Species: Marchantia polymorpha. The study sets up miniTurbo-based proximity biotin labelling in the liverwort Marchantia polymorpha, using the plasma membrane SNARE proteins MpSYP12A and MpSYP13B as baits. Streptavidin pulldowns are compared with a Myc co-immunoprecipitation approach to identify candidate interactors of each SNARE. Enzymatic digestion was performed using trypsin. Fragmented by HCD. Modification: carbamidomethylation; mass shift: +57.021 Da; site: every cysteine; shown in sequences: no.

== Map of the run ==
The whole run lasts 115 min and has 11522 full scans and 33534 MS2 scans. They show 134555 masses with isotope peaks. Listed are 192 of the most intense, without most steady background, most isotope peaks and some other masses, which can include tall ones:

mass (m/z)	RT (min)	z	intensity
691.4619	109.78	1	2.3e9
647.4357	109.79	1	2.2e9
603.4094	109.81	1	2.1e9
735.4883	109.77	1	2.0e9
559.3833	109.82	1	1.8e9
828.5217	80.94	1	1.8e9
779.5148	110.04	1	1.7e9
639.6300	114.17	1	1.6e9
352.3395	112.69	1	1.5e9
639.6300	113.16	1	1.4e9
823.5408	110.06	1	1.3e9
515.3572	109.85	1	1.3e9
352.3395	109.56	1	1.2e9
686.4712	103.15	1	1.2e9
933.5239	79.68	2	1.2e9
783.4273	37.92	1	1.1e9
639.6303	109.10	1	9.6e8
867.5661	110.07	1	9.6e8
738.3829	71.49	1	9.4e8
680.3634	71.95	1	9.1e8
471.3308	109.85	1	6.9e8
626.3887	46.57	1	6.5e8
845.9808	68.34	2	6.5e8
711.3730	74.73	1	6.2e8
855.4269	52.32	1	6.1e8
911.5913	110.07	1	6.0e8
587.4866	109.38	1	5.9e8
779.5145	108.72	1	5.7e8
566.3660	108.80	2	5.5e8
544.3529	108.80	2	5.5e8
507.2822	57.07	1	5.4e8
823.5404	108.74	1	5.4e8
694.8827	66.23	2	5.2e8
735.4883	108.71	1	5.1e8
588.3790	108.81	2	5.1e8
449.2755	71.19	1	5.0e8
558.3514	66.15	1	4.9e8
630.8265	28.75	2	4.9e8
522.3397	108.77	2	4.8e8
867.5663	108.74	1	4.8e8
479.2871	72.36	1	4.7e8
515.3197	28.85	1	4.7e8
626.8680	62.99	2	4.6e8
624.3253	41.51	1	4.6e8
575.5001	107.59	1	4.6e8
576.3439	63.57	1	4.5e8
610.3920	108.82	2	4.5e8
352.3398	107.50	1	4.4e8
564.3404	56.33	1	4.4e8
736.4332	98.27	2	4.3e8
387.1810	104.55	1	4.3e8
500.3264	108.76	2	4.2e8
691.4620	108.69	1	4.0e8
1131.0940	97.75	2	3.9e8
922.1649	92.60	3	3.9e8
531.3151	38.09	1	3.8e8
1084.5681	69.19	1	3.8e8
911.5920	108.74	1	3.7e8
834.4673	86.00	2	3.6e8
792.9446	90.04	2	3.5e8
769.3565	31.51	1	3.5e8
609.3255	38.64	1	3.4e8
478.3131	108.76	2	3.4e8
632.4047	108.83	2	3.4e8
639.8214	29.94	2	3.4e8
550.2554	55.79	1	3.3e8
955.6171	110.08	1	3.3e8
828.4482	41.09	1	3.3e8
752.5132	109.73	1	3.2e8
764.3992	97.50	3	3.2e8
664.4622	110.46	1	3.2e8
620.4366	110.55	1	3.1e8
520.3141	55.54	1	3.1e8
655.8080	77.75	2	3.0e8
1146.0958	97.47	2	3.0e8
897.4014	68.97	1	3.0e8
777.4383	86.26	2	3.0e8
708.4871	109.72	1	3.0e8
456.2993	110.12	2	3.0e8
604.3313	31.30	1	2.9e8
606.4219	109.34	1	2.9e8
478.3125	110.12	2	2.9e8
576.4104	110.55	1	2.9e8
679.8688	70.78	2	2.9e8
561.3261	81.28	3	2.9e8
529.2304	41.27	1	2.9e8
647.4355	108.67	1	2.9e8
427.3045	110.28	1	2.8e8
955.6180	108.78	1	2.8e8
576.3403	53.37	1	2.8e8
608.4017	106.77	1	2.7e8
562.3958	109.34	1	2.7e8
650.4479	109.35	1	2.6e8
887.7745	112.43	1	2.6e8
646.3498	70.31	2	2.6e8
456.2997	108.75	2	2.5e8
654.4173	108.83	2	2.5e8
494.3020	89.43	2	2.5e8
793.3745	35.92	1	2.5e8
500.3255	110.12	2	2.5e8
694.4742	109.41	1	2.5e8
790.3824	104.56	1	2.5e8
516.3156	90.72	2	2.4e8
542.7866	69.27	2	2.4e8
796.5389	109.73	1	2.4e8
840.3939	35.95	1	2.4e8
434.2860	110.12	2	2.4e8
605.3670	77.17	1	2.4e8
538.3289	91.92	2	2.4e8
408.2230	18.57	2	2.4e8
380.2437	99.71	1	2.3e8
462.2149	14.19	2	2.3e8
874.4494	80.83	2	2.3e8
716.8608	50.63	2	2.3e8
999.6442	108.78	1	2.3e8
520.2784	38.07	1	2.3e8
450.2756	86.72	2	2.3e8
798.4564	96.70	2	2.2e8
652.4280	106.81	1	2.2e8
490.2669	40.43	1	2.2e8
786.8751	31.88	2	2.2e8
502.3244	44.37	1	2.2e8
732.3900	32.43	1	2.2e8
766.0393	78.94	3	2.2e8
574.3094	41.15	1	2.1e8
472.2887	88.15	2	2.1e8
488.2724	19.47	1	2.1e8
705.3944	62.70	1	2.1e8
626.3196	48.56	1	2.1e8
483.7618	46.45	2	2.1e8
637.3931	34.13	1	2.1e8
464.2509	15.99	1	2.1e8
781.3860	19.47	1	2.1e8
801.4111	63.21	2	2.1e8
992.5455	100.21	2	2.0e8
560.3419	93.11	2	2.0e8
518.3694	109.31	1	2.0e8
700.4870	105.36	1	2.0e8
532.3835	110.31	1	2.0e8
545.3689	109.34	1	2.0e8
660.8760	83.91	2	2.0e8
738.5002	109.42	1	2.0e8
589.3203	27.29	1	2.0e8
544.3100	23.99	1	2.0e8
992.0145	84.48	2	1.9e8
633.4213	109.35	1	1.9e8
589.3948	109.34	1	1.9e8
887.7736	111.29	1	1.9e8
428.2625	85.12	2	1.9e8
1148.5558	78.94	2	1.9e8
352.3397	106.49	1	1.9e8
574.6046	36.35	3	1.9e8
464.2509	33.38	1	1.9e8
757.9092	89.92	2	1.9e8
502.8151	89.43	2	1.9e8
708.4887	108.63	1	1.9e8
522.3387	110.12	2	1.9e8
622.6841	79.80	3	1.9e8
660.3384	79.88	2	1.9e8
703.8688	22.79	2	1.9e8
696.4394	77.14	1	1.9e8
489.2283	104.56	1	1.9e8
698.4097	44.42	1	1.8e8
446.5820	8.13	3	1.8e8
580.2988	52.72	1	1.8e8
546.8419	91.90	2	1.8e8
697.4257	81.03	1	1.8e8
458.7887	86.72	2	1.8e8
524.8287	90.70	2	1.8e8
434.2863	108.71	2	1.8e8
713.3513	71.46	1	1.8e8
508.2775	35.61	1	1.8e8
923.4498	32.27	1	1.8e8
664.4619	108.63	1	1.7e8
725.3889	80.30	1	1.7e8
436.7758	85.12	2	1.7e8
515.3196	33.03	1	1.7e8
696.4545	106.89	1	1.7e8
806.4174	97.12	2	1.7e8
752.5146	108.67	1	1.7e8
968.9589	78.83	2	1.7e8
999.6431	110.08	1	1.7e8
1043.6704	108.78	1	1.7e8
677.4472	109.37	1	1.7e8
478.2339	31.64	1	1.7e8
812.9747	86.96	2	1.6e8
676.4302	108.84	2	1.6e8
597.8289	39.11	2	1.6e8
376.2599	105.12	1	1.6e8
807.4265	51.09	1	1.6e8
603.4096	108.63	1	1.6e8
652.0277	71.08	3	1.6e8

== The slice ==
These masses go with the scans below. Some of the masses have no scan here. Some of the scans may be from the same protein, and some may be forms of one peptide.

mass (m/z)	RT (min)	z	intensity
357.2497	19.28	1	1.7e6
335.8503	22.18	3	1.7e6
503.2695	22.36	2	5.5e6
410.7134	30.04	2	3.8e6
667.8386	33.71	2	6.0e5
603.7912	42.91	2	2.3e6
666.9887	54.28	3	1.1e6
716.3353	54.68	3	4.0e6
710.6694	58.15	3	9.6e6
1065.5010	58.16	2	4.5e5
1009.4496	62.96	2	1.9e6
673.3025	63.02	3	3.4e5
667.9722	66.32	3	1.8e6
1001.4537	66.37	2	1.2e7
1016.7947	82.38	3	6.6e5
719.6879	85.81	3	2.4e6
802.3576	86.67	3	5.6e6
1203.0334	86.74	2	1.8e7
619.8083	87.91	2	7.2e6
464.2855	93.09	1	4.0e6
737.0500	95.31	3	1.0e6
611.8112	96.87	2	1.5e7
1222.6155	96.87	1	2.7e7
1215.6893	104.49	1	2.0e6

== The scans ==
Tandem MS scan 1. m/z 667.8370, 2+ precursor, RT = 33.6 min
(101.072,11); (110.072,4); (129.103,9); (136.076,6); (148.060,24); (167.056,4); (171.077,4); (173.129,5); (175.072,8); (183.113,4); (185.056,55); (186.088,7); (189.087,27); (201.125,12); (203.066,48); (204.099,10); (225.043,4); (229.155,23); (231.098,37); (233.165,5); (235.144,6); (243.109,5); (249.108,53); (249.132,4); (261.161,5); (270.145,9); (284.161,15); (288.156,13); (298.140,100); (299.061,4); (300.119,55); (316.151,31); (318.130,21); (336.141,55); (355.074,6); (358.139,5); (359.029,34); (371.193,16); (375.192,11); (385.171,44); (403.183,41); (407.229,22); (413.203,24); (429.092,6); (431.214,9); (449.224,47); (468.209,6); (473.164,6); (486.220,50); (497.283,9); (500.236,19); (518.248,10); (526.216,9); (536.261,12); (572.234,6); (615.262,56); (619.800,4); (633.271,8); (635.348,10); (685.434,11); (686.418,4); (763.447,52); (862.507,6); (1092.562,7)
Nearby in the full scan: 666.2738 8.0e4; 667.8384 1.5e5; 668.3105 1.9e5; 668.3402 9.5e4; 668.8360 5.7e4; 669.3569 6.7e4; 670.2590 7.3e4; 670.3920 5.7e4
Annotation:
Q immonium: 101.072
y_1-H2O: 129.103
Y immonium: 136.076
b_3: 243.109
b_4: 358.139
b_5: 473.164
b_6: 572.234
y_6: 763.447
y_7: 862.507
y_9: 1092.562
Proposed peptides: {"GGQDDVPYVTRK": "35%", "anything else": "65%"}

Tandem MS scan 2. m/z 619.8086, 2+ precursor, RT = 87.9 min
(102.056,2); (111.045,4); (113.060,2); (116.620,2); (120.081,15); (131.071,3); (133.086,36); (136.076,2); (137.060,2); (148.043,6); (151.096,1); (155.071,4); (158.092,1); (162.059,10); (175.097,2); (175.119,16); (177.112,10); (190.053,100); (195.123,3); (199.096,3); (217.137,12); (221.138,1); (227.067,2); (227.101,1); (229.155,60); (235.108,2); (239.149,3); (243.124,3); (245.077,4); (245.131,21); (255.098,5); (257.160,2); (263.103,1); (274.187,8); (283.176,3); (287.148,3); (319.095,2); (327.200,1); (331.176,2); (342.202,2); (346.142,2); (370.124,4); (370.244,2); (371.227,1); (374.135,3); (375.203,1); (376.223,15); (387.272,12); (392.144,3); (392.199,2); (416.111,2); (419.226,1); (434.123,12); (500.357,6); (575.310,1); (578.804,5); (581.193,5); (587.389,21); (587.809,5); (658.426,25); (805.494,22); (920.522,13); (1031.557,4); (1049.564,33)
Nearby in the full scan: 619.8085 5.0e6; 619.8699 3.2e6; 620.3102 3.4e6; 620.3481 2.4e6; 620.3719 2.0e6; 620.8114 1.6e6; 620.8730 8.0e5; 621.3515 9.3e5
Annotation:
E immonium: 102.056
F immonium: 120.081
y_1-NH3: 158.092
a_1: 162.059
y_1: 175.119
b_1: 190.053
int ED-H2O: 227.067
int DF-CO: 235.108
int ED: 245.077
b_2-CH4SO: 255.098
y_2-NH3: 257.160
int DF: 263.103
y_2: 274.187
b_2: 319.095
b_3-CH4SO: 370.124
y_3-NH3: 370.244
int EDF-H2O: 374.135
y_3: 387.272
int EDF: 392.144
b_3-H2O: 416.111
int FASI: 419.226
b_3: 434.123
y_4: 500.357
b_4: 581.193
y_5: 587.389
p-CH4SO++: 587.809
y_6: 658.426
y_7: 805.494
y_8: 920.522
y_9-H2O: 1031.557
y_9: 1049.564
Proposed peptides: {"(ac)-M(ox)EDFASILVR": "99%"}

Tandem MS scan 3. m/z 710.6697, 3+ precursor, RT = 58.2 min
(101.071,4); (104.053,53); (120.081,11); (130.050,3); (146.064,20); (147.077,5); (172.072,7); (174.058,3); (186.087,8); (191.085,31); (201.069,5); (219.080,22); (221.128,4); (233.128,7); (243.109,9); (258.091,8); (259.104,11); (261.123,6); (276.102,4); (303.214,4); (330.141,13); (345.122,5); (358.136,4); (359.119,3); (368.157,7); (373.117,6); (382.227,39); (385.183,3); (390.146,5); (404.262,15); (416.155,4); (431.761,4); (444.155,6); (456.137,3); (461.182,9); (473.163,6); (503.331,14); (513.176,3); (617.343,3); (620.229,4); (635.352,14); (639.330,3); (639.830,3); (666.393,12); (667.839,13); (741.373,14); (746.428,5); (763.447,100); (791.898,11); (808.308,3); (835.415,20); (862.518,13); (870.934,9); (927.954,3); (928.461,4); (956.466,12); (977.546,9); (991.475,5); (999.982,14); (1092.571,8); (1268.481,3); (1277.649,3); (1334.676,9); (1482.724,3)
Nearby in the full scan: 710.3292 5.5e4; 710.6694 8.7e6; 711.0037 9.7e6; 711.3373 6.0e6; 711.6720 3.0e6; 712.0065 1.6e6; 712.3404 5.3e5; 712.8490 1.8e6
Annotation:
Q immonium: 101.071
M immonium: 104.053
F immonium: 120.081
int GN: 172.072
int NA: 186.087
a_2: 191.085
b_2-H2O: 201.069
b_2: 219.080
int PY-CO: 233.128
int GNA: 243.109
b_3-H2O: 258.091
int SGN: 259.104
int PY: 261.123
b_3: 276.102
y_2: 303.214
int SGNA: 330.141
int GGQD: 358.136
int QDD: 359.119
b_4-NH3: 373.117
y_6++: 382.227
b_4: 390.146
y_3: 404.262
y_7++: 431.761
b_5-NH3: 444.155
b_5: 461.182
y_4: 503.331
int PYVTR: 617.343
y_11++: 639.330
y_11++ isotope: 639.830
y_5: 666.393
y_12++: 667.839
y_13++: 741.373
y_6-NH3: 746.428
y_6: 763.447
y_14++: 791.898
y_15++: 835.415
y_7: 862.518
y_16++: 870.934
y_17++: 927.954
y_17++ isotope: 928.461
y_18++: 956.466
y_8: 977.546
y_19-NH3++: 991.475
y_19++: 999.982
y_9: 1092.571
b_13: 1268.481
y_11: 1277.649
y_12: 1334.676
Proposed peptides: {"MSGNASTFGGQDDVPYVTRK": "99%"}

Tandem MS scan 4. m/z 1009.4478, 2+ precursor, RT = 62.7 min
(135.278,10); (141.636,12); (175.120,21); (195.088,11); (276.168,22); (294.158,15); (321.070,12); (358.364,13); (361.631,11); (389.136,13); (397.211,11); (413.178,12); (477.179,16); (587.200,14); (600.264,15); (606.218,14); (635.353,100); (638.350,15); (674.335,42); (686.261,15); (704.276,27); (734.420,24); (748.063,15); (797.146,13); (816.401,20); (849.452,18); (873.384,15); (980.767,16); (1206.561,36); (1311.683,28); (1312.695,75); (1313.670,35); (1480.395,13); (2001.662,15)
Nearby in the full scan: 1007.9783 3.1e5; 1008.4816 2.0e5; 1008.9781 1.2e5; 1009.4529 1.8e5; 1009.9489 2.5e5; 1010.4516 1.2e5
Annotation:
y_1: 175.120
y_2: 276.168
b_5-CH4SO: 413.178
b_5: 477.179
y_5: 635.353
y_6: 734.420
y_7: 849.452
Proposed peptides: {"M(ox)SGNASTFGGQDDVPYVTR": "90%"}

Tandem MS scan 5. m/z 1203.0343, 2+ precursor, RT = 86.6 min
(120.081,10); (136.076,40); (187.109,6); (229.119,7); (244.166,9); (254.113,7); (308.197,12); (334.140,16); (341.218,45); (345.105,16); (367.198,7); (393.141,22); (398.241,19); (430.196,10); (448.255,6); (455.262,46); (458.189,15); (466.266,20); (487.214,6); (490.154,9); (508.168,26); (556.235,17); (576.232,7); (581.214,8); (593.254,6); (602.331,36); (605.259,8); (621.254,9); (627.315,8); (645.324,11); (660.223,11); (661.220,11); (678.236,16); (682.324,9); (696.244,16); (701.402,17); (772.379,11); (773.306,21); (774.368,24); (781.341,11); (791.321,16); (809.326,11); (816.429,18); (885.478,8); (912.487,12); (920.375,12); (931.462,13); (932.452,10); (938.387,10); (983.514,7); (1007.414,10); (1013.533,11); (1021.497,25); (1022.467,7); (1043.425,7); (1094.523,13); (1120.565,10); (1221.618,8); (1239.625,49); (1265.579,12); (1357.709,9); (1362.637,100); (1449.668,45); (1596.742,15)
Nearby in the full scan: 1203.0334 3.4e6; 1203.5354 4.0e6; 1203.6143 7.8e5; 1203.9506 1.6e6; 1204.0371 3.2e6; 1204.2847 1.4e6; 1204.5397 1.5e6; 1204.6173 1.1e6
Annotation:
F immonium: 120.081
Y immonium: 136.076
int DL: 229.119
y_2: 244.166
b_3-H2O: 334.140
y_3: 341.218
int GGDD: 345.105
int NYD: 393.141
y_4: 398.241
y_5: 455.262
int NYDD: 508.168
b_6: 581.214
y_6: 602.331
b_7-H2O: 678.236
b_7: 696.244
y_7: 701.402
a_8: 781.341
b_8-H2O: 791.321
b_8: 809.326
y_8: 816.429
y_9: 931.462
b_9-H2O: 938.387
b_10: 1043.425
y_10: 1094.523
y_12: 1265.579
y_13: 1362.637
y_14: 1449.668
y_15: 1596.742
Proposed peptides: {"STYGGDDLFSPGNYDDVFGGPPK": "99%"}

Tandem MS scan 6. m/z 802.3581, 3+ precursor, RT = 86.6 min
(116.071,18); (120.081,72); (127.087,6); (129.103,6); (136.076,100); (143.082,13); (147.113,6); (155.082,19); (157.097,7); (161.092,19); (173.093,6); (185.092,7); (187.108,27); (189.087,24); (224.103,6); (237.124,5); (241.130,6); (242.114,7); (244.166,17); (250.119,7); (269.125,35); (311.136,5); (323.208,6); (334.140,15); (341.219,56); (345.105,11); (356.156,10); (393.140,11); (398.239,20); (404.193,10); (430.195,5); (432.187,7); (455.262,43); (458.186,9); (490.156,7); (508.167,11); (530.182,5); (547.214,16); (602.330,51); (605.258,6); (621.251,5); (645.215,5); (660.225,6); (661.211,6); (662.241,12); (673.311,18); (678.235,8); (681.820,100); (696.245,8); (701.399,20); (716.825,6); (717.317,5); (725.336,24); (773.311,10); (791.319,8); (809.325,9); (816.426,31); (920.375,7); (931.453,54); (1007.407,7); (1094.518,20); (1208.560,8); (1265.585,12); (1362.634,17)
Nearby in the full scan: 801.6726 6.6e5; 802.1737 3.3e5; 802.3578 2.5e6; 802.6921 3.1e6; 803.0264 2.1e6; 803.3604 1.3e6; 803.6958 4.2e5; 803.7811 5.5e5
Same neutral mass as scan 5, in a different charge state and at about the same time. Shared peaks include that scan's y_5, y_6, y_7, y_8, y_9, y_10, y_12 and y_13.
Annotation:
F immonium: 120.081
int PG-CO: 127.087
y_1-H2O: 129.103
Y immonium: 136.076
y_1: 147.113
int PG: 155.082
int SP-CO: 157.097
a_2: 161.092
int SP: 185.092
b_2: 189.087
int SPG-H2O: 224.103
int SPG: 242.114
y_2: 244.166
int PGN: 269.125
y_3-H2O: 323.208
b_3-H2O: 334.140
y_3: 341.219
int GGDD: 345.105
int SPGN: 356.156
int NYD: 393.140
y_4: 398.239
int PGNY: 432.187
y_5: 455.262
int NYDD: 508.167
int PGNYD: 547.214
y_6: 602.330
int PGNYDD: 662.241
y_13-NH3++: 673.311
b_7-H2O: 678.235
y_13++: 681.820
b_7: 696.245
y_7: 701.399
y_14-NH3++: 716.825
y_14++: 725.336
b_8-H2O: 791.319
b_8: 809.325
y_8: 816.426
y_9: 931.453
y_10: 1094.518
y_11: 1208.560
y_12: 1265.585
y_13: 1362.634
Proposed peptides: {"STYGGDDLFSPGNYDDVFGGPPK": "99%"}

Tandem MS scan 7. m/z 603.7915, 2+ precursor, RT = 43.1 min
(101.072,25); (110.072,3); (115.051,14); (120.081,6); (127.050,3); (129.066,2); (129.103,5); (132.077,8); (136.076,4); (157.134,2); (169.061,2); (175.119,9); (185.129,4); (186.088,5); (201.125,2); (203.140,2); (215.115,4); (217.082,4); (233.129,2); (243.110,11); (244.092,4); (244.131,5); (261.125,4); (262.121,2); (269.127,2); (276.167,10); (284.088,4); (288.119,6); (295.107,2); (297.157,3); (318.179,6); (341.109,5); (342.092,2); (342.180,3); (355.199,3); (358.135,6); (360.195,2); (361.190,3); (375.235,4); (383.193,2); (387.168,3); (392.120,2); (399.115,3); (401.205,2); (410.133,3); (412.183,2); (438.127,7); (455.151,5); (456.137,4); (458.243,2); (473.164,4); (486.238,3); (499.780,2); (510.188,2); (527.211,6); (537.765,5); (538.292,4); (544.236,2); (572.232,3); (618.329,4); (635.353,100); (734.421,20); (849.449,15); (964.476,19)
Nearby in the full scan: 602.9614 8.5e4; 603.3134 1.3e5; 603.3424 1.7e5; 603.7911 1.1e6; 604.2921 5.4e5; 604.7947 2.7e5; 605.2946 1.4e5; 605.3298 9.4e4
Compared with scan 4, this peptide measures about 811.31 Da lighter. Shared peaks include that scan's y_1, y_2, y_5, y_6 and y_7.
Annotation:
Q immonium: 101.072
b_2: 115.051
Y immonium: 136.076
y_1: 175.119
int GQ: 186.088
int VT: 201.125
a_3: 215.115
int PY-CO: 233.129
b_3: 243.110
int QD: 244.092
int PY: 261.125
y_2: 276.167
y_5++: 318.179
b_4-NH3: 341.109
b_4: 358.135
int VPY: 360.195
y_3: 375.235
b_5-H2O: 455.151
b_5-NH3: 456.137
b_5: 473.164
y_9-H2O++: 537.765
a_6: 544.236
b_6: 572.232
y_5-NH3: 618.329
y_5: 635.353
y_6: 734.421
y_7: 849.449
y_8: 964.476
Proposed peptides: {"GGQDDVPYVTR": "99%"}

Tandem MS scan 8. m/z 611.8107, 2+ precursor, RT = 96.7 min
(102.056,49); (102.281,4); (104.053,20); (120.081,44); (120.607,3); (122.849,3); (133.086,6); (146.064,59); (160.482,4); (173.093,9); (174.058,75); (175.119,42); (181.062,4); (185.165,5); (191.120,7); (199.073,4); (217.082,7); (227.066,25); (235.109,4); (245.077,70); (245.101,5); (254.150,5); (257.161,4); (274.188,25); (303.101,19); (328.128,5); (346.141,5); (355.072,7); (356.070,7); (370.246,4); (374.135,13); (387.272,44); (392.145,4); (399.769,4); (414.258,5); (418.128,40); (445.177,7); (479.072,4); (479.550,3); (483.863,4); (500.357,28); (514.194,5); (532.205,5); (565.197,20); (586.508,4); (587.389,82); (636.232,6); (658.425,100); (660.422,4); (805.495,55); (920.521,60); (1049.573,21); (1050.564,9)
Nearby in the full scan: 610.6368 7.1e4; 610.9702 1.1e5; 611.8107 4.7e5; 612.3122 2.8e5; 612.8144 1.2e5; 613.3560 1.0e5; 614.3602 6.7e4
Relative to scan 2, this peptide measures about 16.00 Da lighter. Recurring here: scan 2's y_2, y_3, y_4, y_5, y_6, y_7, y_8 and y_9. Shifted by that mass: scan 2's b_1 to 174.058, b_2 to 303.101, b_3 to 418.128, b_4 to 565.197.
Annotation:
E immonium: 102.056
M immonium: 104.053
F immonium: 120.081
a_1: 146.064
b_1: 174.058
y_1: 175.119
int ED-CO: 217.082
int ED-H2O: 227.066
int ED: 245.077
y_2-NH3: 257.161
y_2: 274.188
b_2: 303.101
y_3-NH3: 370.246
int EDF-H2O: 374.135
y_3: 387.272
int EDF: 392.145
b_3: 418.128
y_4: 500.357
b_4: 565.197
y_5: 587.389
b_5: 636.232
y_6: 658.425
y_7: 805.495
y_8: 920.521
y_9: 1049.573
Proposed peptides: {"(ac)-MEDFASILVR": "99%"}

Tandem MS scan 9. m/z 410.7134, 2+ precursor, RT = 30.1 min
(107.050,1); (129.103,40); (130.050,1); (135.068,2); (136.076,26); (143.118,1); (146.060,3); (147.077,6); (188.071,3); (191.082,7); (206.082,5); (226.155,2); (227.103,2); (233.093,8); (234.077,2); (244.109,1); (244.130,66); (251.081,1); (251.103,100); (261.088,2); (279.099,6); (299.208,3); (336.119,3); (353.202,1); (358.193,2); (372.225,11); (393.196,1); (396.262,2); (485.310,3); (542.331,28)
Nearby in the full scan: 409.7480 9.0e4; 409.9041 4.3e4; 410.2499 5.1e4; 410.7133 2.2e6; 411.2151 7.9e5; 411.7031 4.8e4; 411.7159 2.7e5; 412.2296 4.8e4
Annotation:
y_1-NH3: 130.050
Y immonium: 136.076
y_1: 147.077
int KP: 226.155
y_2-NH3: 227.103
y_2: 244.130
a_2: 251.103
b_2-H2O: 261.088
b_2: 279.099
int GLK: 299.208
b_3: 336.119
y_6++: 353.202
y_3: 372.225
int GLKP: 396.262
y_4: 485.310
y_5: 542.331
Proposed peptides: {"DYGLKPQ": "99%"}

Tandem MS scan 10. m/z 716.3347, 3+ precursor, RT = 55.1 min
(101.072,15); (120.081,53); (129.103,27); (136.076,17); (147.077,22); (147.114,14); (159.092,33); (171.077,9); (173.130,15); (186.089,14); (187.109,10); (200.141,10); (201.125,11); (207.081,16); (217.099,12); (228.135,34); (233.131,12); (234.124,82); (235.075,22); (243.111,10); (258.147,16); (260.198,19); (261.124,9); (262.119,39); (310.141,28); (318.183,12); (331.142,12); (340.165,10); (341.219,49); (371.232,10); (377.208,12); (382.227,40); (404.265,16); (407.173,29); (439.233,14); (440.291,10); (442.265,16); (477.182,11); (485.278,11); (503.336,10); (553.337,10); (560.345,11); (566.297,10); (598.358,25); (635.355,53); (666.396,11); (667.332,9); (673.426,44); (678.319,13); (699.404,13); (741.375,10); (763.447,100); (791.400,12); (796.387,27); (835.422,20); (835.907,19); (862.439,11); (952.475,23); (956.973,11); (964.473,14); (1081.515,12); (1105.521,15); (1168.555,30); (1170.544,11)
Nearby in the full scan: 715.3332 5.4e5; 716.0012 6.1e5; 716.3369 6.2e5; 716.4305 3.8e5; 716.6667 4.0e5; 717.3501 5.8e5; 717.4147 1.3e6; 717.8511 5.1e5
Annotation:
Q immonium: 101.072
F immonium: 120.081
y_1-H2O: 129.103
Y immonium: 136.076
y_1: 147.114
b_2-CH4SO: 171.077
a_2: 207.081
b_2: 235.075
int GNA: 243.111
int FGG: 262.119
y_6++: 382.227
y_3: 404.265
b_5: 477.182
y_4: 503.336
y_5: 666.396
y_13++: 741.375
y_6: 763.447
y_15++: 835.422
Proposed peptides: {"M(ox)SGNASTFGGQDDVPYVTRK via the M+1 peak": "90%"}

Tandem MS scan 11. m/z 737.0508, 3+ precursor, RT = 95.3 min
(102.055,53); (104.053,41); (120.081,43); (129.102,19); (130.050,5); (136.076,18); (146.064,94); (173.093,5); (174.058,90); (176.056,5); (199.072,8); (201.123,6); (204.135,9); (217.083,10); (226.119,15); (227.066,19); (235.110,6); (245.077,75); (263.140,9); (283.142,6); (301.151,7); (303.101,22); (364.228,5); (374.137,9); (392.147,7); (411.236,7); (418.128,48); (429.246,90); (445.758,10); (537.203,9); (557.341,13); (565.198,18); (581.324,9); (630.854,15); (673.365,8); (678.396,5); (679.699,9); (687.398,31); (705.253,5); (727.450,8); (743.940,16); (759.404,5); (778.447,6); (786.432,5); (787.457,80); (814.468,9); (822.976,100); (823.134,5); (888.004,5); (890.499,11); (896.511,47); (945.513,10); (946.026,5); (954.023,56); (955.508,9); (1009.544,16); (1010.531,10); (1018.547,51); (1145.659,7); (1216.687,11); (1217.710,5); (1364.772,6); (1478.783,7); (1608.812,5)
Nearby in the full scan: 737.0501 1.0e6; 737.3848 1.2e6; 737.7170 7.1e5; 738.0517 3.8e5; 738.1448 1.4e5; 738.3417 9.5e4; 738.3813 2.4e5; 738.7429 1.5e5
Against scan 8, the neutral mass is about 986.52 Da heavier. The peaks in common include scan 8's b_1, b_2, b_3 and b_4.
Annotation:
E immonium: 102.055
M immonium: 104.053
F immonium: 120.081
y_1-H2O: 129.102
Y immonium: 136.076
a_1: 146.064
b_1: 174.058
int SI: 201.123
y_2: 204.135
int ED-CO: 217.083
int PQ: 226.119
int ED-H2O: 227.066
int ED: 245.077
int PQG: 283.142
b_2: 303.101
y_7++: 364.228
int EDF-H2O: 374.137
int EDF: 392.147
y_4-H2O: 411.236
b_3: 418.128
y_4: 429.246
y_8++: 445.758
a_4: 537.203
y_5: 557.341
b_4: 565.198
y_10++: 581.324
y_11++: 630.854
y_12-H2O++: 678.396
y_12++: 687.398
b_6-H2O: 705.253
y_7: 727.450
y_13++: 743.940
y_14-H2O++: 778.447
y_14++: 787.457
y_15-NH3++: 814.468
y_15++: 822.976
y_16-NH3++: 888.004
y_16++: 896.511
y_17-NH3++: 945.513
y_17++: 954.023
y_18-H2O++: 1009.544
y_18++: 1018.547
Proposed peptides: {"(ac)-MEDFASILVRDYGLKPQGK": "99%"}

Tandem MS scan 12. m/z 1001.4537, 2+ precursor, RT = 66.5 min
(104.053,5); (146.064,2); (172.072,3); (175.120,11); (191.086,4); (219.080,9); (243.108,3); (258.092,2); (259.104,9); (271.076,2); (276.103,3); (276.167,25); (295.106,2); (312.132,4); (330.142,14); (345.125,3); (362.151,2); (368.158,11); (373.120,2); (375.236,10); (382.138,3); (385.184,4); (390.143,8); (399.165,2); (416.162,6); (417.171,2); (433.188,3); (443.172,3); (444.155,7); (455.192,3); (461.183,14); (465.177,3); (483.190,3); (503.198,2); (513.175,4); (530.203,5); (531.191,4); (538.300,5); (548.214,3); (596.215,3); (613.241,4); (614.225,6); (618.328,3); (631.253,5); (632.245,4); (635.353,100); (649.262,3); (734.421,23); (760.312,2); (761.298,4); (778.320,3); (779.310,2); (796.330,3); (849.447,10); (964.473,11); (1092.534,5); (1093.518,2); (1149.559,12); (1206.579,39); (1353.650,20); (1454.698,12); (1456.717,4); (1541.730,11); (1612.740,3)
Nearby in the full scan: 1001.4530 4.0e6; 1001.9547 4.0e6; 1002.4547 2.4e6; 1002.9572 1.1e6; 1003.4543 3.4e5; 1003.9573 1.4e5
Relative to scan 4, this peptide measures about 15.99 Da lighter. Shared peaks include that scan's y_1, y_2, y_5, y_6 and y_7. Shifted by that mass: scan 4's b_5 to 461.183.
Annotation:
M immonium: 104.053
int GN: 172.072
y_1: 175.120
a_2: 191.086
b_2: 219.080
int GNA: 243.108
b_3-H2O: 258.092
int SGN: 259.104
b_3: 276.103
y_2: 276.167
int SGNA: 330.142
a_4: 362.151
b_4-NH3: 373.120
y_3: 375.236
b_4: 390.143
a_5: 433.188
b_5-H2O: 443.172
b_5-NH3: 444.155
b_5: 461.183
b_6-H2O: 530.203
b_6-NH3: 531.191
y_4: 538.300
b_6: 548.214
y_5-NH3: 618.328
b_7-H2O: 631.253
y_5: 635.353
b_7: 649.262
y_6: 734.421
b_8-H2O: 778.320
b_8-NH3: 779.310
b_8: 796.330
y_7: 849.447
y_8: 964.473
y_9: 1092.534
y_10: 1149.559
y_11: 1206.579
y_12: 1353.650
y_13: 1454.698
y_14: 1541.730
Proposed peptides: {"MSGNASTFGGQDDVPYVTR": "99%"}

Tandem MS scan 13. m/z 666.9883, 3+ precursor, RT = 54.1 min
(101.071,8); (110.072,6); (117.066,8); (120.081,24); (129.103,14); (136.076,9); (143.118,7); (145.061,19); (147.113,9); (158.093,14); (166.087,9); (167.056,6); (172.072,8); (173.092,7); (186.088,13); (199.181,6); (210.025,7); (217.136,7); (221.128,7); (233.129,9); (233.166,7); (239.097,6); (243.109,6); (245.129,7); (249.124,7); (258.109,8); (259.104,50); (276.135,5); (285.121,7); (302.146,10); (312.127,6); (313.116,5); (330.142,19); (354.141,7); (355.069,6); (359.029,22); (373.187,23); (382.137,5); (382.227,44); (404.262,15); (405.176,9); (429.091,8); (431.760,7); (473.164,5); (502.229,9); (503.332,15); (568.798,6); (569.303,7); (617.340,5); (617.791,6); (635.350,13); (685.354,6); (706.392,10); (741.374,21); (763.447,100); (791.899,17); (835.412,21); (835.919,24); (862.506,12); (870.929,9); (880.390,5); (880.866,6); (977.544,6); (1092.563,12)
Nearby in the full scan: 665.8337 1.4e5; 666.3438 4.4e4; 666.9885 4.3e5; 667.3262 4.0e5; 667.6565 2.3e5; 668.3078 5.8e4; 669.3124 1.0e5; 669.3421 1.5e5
Relative to scan 3, this peptide measures about 131.04 Da lighter. The peaks in common include scan 3's y_6++, y_7++, y_8, y_9, y_13++, y_14++, y_15++ and y_16++. Moved by the same mass: that scan's b_3 to 145.061 (b_2 here), b_4 to 259.104 (b_3 here), b_5 to 330.142 (b_4 here).
Annotation:
Q immonium: 101.071
a_2: 117.066
F immonium: 120.081
y_1-H2O: 129.103
Y immonium: 136.076
b_2: 145.061
y_1: 147.113
int NA-CO: 158.093
int GN: 172.072
int NA: 186.088
int TF-CO: 221.128
int GNA: 243.109
int TF: 249.124
b_3: 259.104
a_4: 302.146
b_4-H2O: 312.127
b_4-NH3: 313.116
b_4: 330.142
y_6++: 382.227
y_3: 404.262
y_7++: 431.760
y_4: 503.332
int PYVTR: 617.340
y_13++: 741.374
y_6: 763.447
y_14++: 791.899
y_15++: 835.412
y_15++ isotope: 835.919
y_16++: 870.929
y_8: 977.544
y_9: 1092.563
Proposed peptides: {"SGNASTFGGQDDVPYVTRK": "99%"}

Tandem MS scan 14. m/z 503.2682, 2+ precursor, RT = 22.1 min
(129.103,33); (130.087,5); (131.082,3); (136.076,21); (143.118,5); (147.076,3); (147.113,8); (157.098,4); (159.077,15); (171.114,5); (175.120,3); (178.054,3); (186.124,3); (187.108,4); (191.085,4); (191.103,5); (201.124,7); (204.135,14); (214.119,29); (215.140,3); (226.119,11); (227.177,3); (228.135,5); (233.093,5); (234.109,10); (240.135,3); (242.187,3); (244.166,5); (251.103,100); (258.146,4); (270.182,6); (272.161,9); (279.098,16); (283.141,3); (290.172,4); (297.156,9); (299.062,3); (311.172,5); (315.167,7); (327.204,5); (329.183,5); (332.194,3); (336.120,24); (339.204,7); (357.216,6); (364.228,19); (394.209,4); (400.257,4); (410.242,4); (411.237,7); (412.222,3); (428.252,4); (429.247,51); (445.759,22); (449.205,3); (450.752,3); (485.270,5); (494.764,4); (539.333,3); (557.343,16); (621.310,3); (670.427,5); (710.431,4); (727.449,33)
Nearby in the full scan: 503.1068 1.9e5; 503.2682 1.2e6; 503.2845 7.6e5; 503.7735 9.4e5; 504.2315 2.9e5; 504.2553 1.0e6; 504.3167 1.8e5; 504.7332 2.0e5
Against scan 9, this peptide measures about 185.11 Da heavier. Shared peaks include scan 9's b_2 and b_3. Moved by the same mass: scan 9's y_1 to 332.194 (y_3 here), y_2 to 429.247 (y_4 here), y_3 to 557.343 (y_5 here), y_4 to 670.427 (y_6 here), y_5 to 727.449 (y_7 here).
Annotation:
y_1-H2O: 129.103
y_1-NH3: 130.087
Y immonium: 136.076
int GL-CO: 143.118
y_1: 147.113
int GL: 171.114
y_2-H2O: 186.124
y_2-NH3: 187.108
y_2: 204.135
int PQ: 226.119
int LK: 242.187
a_2: 251.103
b_2: 279.098
int PQG: 283.141
y_3-NH3: 315.167
y_6-NH3++: 327.204
y_3: 332.194
b_3: 336.120
y_7++: 364.228
y_4-H2O: 411.237
y_4-NH3: 412.222
y_4: 429.247
y_8++: 445.759
b_4: 449.205
p-NH3++: 494.764
y_5: 557.343
y_6: 670.427
y_7: 727.449
Proposed peptides: {"DYGLKPQGK": "90%"}

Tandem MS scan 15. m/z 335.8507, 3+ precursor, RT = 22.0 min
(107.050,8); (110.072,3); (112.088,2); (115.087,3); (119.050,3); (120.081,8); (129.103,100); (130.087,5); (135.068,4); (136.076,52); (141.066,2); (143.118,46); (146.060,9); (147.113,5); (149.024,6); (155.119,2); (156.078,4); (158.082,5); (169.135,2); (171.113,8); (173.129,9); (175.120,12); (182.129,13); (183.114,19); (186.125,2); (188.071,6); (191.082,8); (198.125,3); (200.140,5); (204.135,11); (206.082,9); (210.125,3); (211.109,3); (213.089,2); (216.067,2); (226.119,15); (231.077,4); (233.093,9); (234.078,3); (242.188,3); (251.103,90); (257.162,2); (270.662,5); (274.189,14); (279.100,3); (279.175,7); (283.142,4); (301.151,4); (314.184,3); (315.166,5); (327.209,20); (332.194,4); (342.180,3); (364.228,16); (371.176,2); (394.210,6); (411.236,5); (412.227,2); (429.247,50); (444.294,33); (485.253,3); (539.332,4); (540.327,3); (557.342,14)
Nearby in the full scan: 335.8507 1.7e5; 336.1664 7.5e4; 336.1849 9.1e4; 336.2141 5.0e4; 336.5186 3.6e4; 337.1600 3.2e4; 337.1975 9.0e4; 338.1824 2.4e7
Same neutral mass as scan 14, at another charge and at about the same time. Shared peaks include scan 14's b_2, y_1, y_2, y_3, y_4, y_5 and y_7++.
Annotation:
y_1-H2O: 129.103
y_1-NH3: 130.087
Y immonium: 136.076
int GL-CO: 143.118
y_1: 147.113
int GL: 171.113
y_2-H2O: 186.125
int PQ-CO: 198.125
y_2: 204.135
int PQ: 226.119
int LK: 242.188
a_2: 251.103
y_5-NH3++: 270.662
b_2: 279.100
y_5++: 279.175
int PQG: 283.142
y_3-H2O: 314.184
y_3-NH3: 315.166
y_3: 332.194
y_7++: 364.228
y_4-H2O: 411.236
y_4: 429.247
y_5: 557.342
Proposed peptides: {"DYGLKPQGK": "99%"}

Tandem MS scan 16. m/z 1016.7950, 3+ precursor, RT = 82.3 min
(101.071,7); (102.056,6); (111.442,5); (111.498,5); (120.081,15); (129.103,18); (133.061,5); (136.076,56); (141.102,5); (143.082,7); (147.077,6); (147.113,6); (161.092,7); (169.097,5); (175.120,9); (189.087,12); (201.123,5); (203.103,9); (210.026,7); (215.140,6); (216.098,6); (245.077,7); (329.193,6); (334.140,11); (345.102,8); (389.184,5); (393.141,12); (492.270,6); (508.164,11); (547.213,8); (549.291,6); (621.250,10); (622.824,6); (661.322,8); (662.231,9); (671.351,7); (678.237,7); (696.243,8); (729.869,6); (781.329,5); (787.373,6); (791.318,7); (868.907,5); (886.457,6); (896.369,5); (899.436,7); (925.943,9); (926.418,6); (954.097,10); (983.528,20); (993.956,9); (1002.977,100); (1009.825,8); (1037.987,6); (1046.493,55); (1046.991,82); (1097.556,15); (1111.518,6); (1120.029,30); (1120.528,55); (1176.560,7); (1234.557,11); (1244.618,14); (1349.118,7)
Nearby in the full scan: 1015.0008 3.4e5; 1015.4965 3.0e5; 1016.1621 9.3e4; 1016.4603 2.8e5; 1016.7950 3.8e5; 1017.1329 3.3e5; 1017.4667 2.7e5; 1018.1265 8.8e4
Annotation:
F immonium: 120.081
Y immonium: 136.076
a_2: 161.092
y_1: 175.120
b_2: 189.087
int SAG: 216.098
y_3: 329.193
b_3-H2O: 334.140
int GGDD: 345.102
int FSPG: 389.184
int NYD: 393.141
y_10++: 492.270
int NYDD: 508.164
int PGNYD: 547.213
y_12++: 549.291
y_13++: 622.824
y_7: 661.322
b_7-H2O: 678.237
b_7: 696.243
y_15++: 729.869
y_16++: 787.373
b_8-H2O: 791.318
y_17++: 868.907
y_9: 886.457
y_18++: 925.943
y_10: 983.528
y_20-H2O++: 993.956
y_20++: 1002.977
y_21-NH3++: 1037.987
y_21++: 1046.493
y_21++ isotope: 1046.991
y_12: 1097.556
y_22-NH3++: 1111.518
y_22++: 1120.029
y_22++ isotope: 1120.528
y_23++: 1176.560
y_13: 1244.618
Proposed peptides: {"STYGGDDLFSPGNYDDVFGGPPKSSSAGPR via the M+1 peak": "99%"}

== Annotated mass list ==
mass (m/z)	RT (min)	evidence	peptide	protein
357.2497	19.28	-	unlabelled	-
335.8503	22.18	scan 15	DYGLKPQGK	J domain-containing protein (A0A176WQV3)
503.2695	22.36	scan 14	DYGLKPQGK	J domain-containing protein (A0A176WQV3)
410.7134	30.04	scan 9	DYGLKPQ	J domain-containing protein (A0A176WQV3)
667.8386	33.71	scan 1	GGQDDVPYVTRK (only a guess)	J domain-containing protein (A0A176WQV3), if the peptide is right
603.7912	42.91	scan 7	GGQDDVPYVTR	J domain-containing protein (A0A176WQV3)
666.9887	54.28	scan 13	SGNASTFGGQDDVPYVTRK	J domain-containing protein (A0A176WQV3)
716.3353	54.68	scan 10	M(ox)SGNASTFGGQDDVPYVTRK via the M+1 peak	J domain-containing protein (A0A176WQV3)
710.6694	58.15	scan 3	MSGNASTFGGQDDVPYVTRK	J domain-containing protein (A0A176WQV3)
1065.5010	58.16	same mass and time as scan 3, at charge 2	MSGNASTFGGQDDVPYVTRK	J domain-containing protein (A0A176WQV3)
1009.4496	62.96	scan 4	M(ox)SGNASTFGGQDDVPYVTR	J domain-containing protein (A0A176WQV3)
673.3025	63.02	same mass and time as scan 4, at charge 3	M(ox)SGNASTFGGQDDVPYVTR	J domain-containing protein (A0A176WQV3)
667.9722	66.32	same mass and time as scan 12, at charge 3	MSGNASTFGGQDDVPYVTR	J domain-containing protein (A0A176WQV3)
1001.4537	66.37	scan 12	MSGNASTFGGQDDVPYVTR	J domain-containing protein (A0A176WQV3)
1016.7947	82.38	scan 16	STYGGDDLFSPGNYDDVFGGPPKSSSAGPR via the M+1 peak	J domain-containing protein (A0A176WQV3)
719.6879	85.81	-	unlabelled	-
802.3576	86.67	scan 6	STYGGDDLFSPGNYDDVFGGPPK	J domain-containing protein (A0A176WQV3)
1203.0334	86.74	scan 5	STYGGDDLFSPGNYDDVFGGPPK	J domain-containing protein (A0A176WQV3)
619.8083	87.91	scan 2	(ac)-M(ox)EDFASILVR	J domain-containing protein (A0A176WQV3)
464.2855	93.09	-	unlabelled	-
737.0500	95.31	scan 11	(ac)-MEDFASILVRDYGLKPQGK	J domain-containing protein (A0A176WQV3)
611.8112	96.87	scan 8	(ac)-MEDFASILVR	J domain-containing protein (A0A176WQV3)
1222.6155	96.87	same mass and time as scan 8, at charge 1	(ac)-MEDFASILVR	J domain-containing protein (A0A176WQV3)
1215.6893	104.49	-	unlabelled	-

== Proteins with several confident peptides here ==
- Scans 2, 3, 4, 5, 6, 7, 8, 9, 10, 11, 12, 13, 14, 15 and 16: 10 peptides of J domain-containing protein (AXG93_2189s1230, A0A176WQV3). These scans cover residues 33-51, 83-102 and 112-141 of its 949 residues. Scan 1 may belong here too.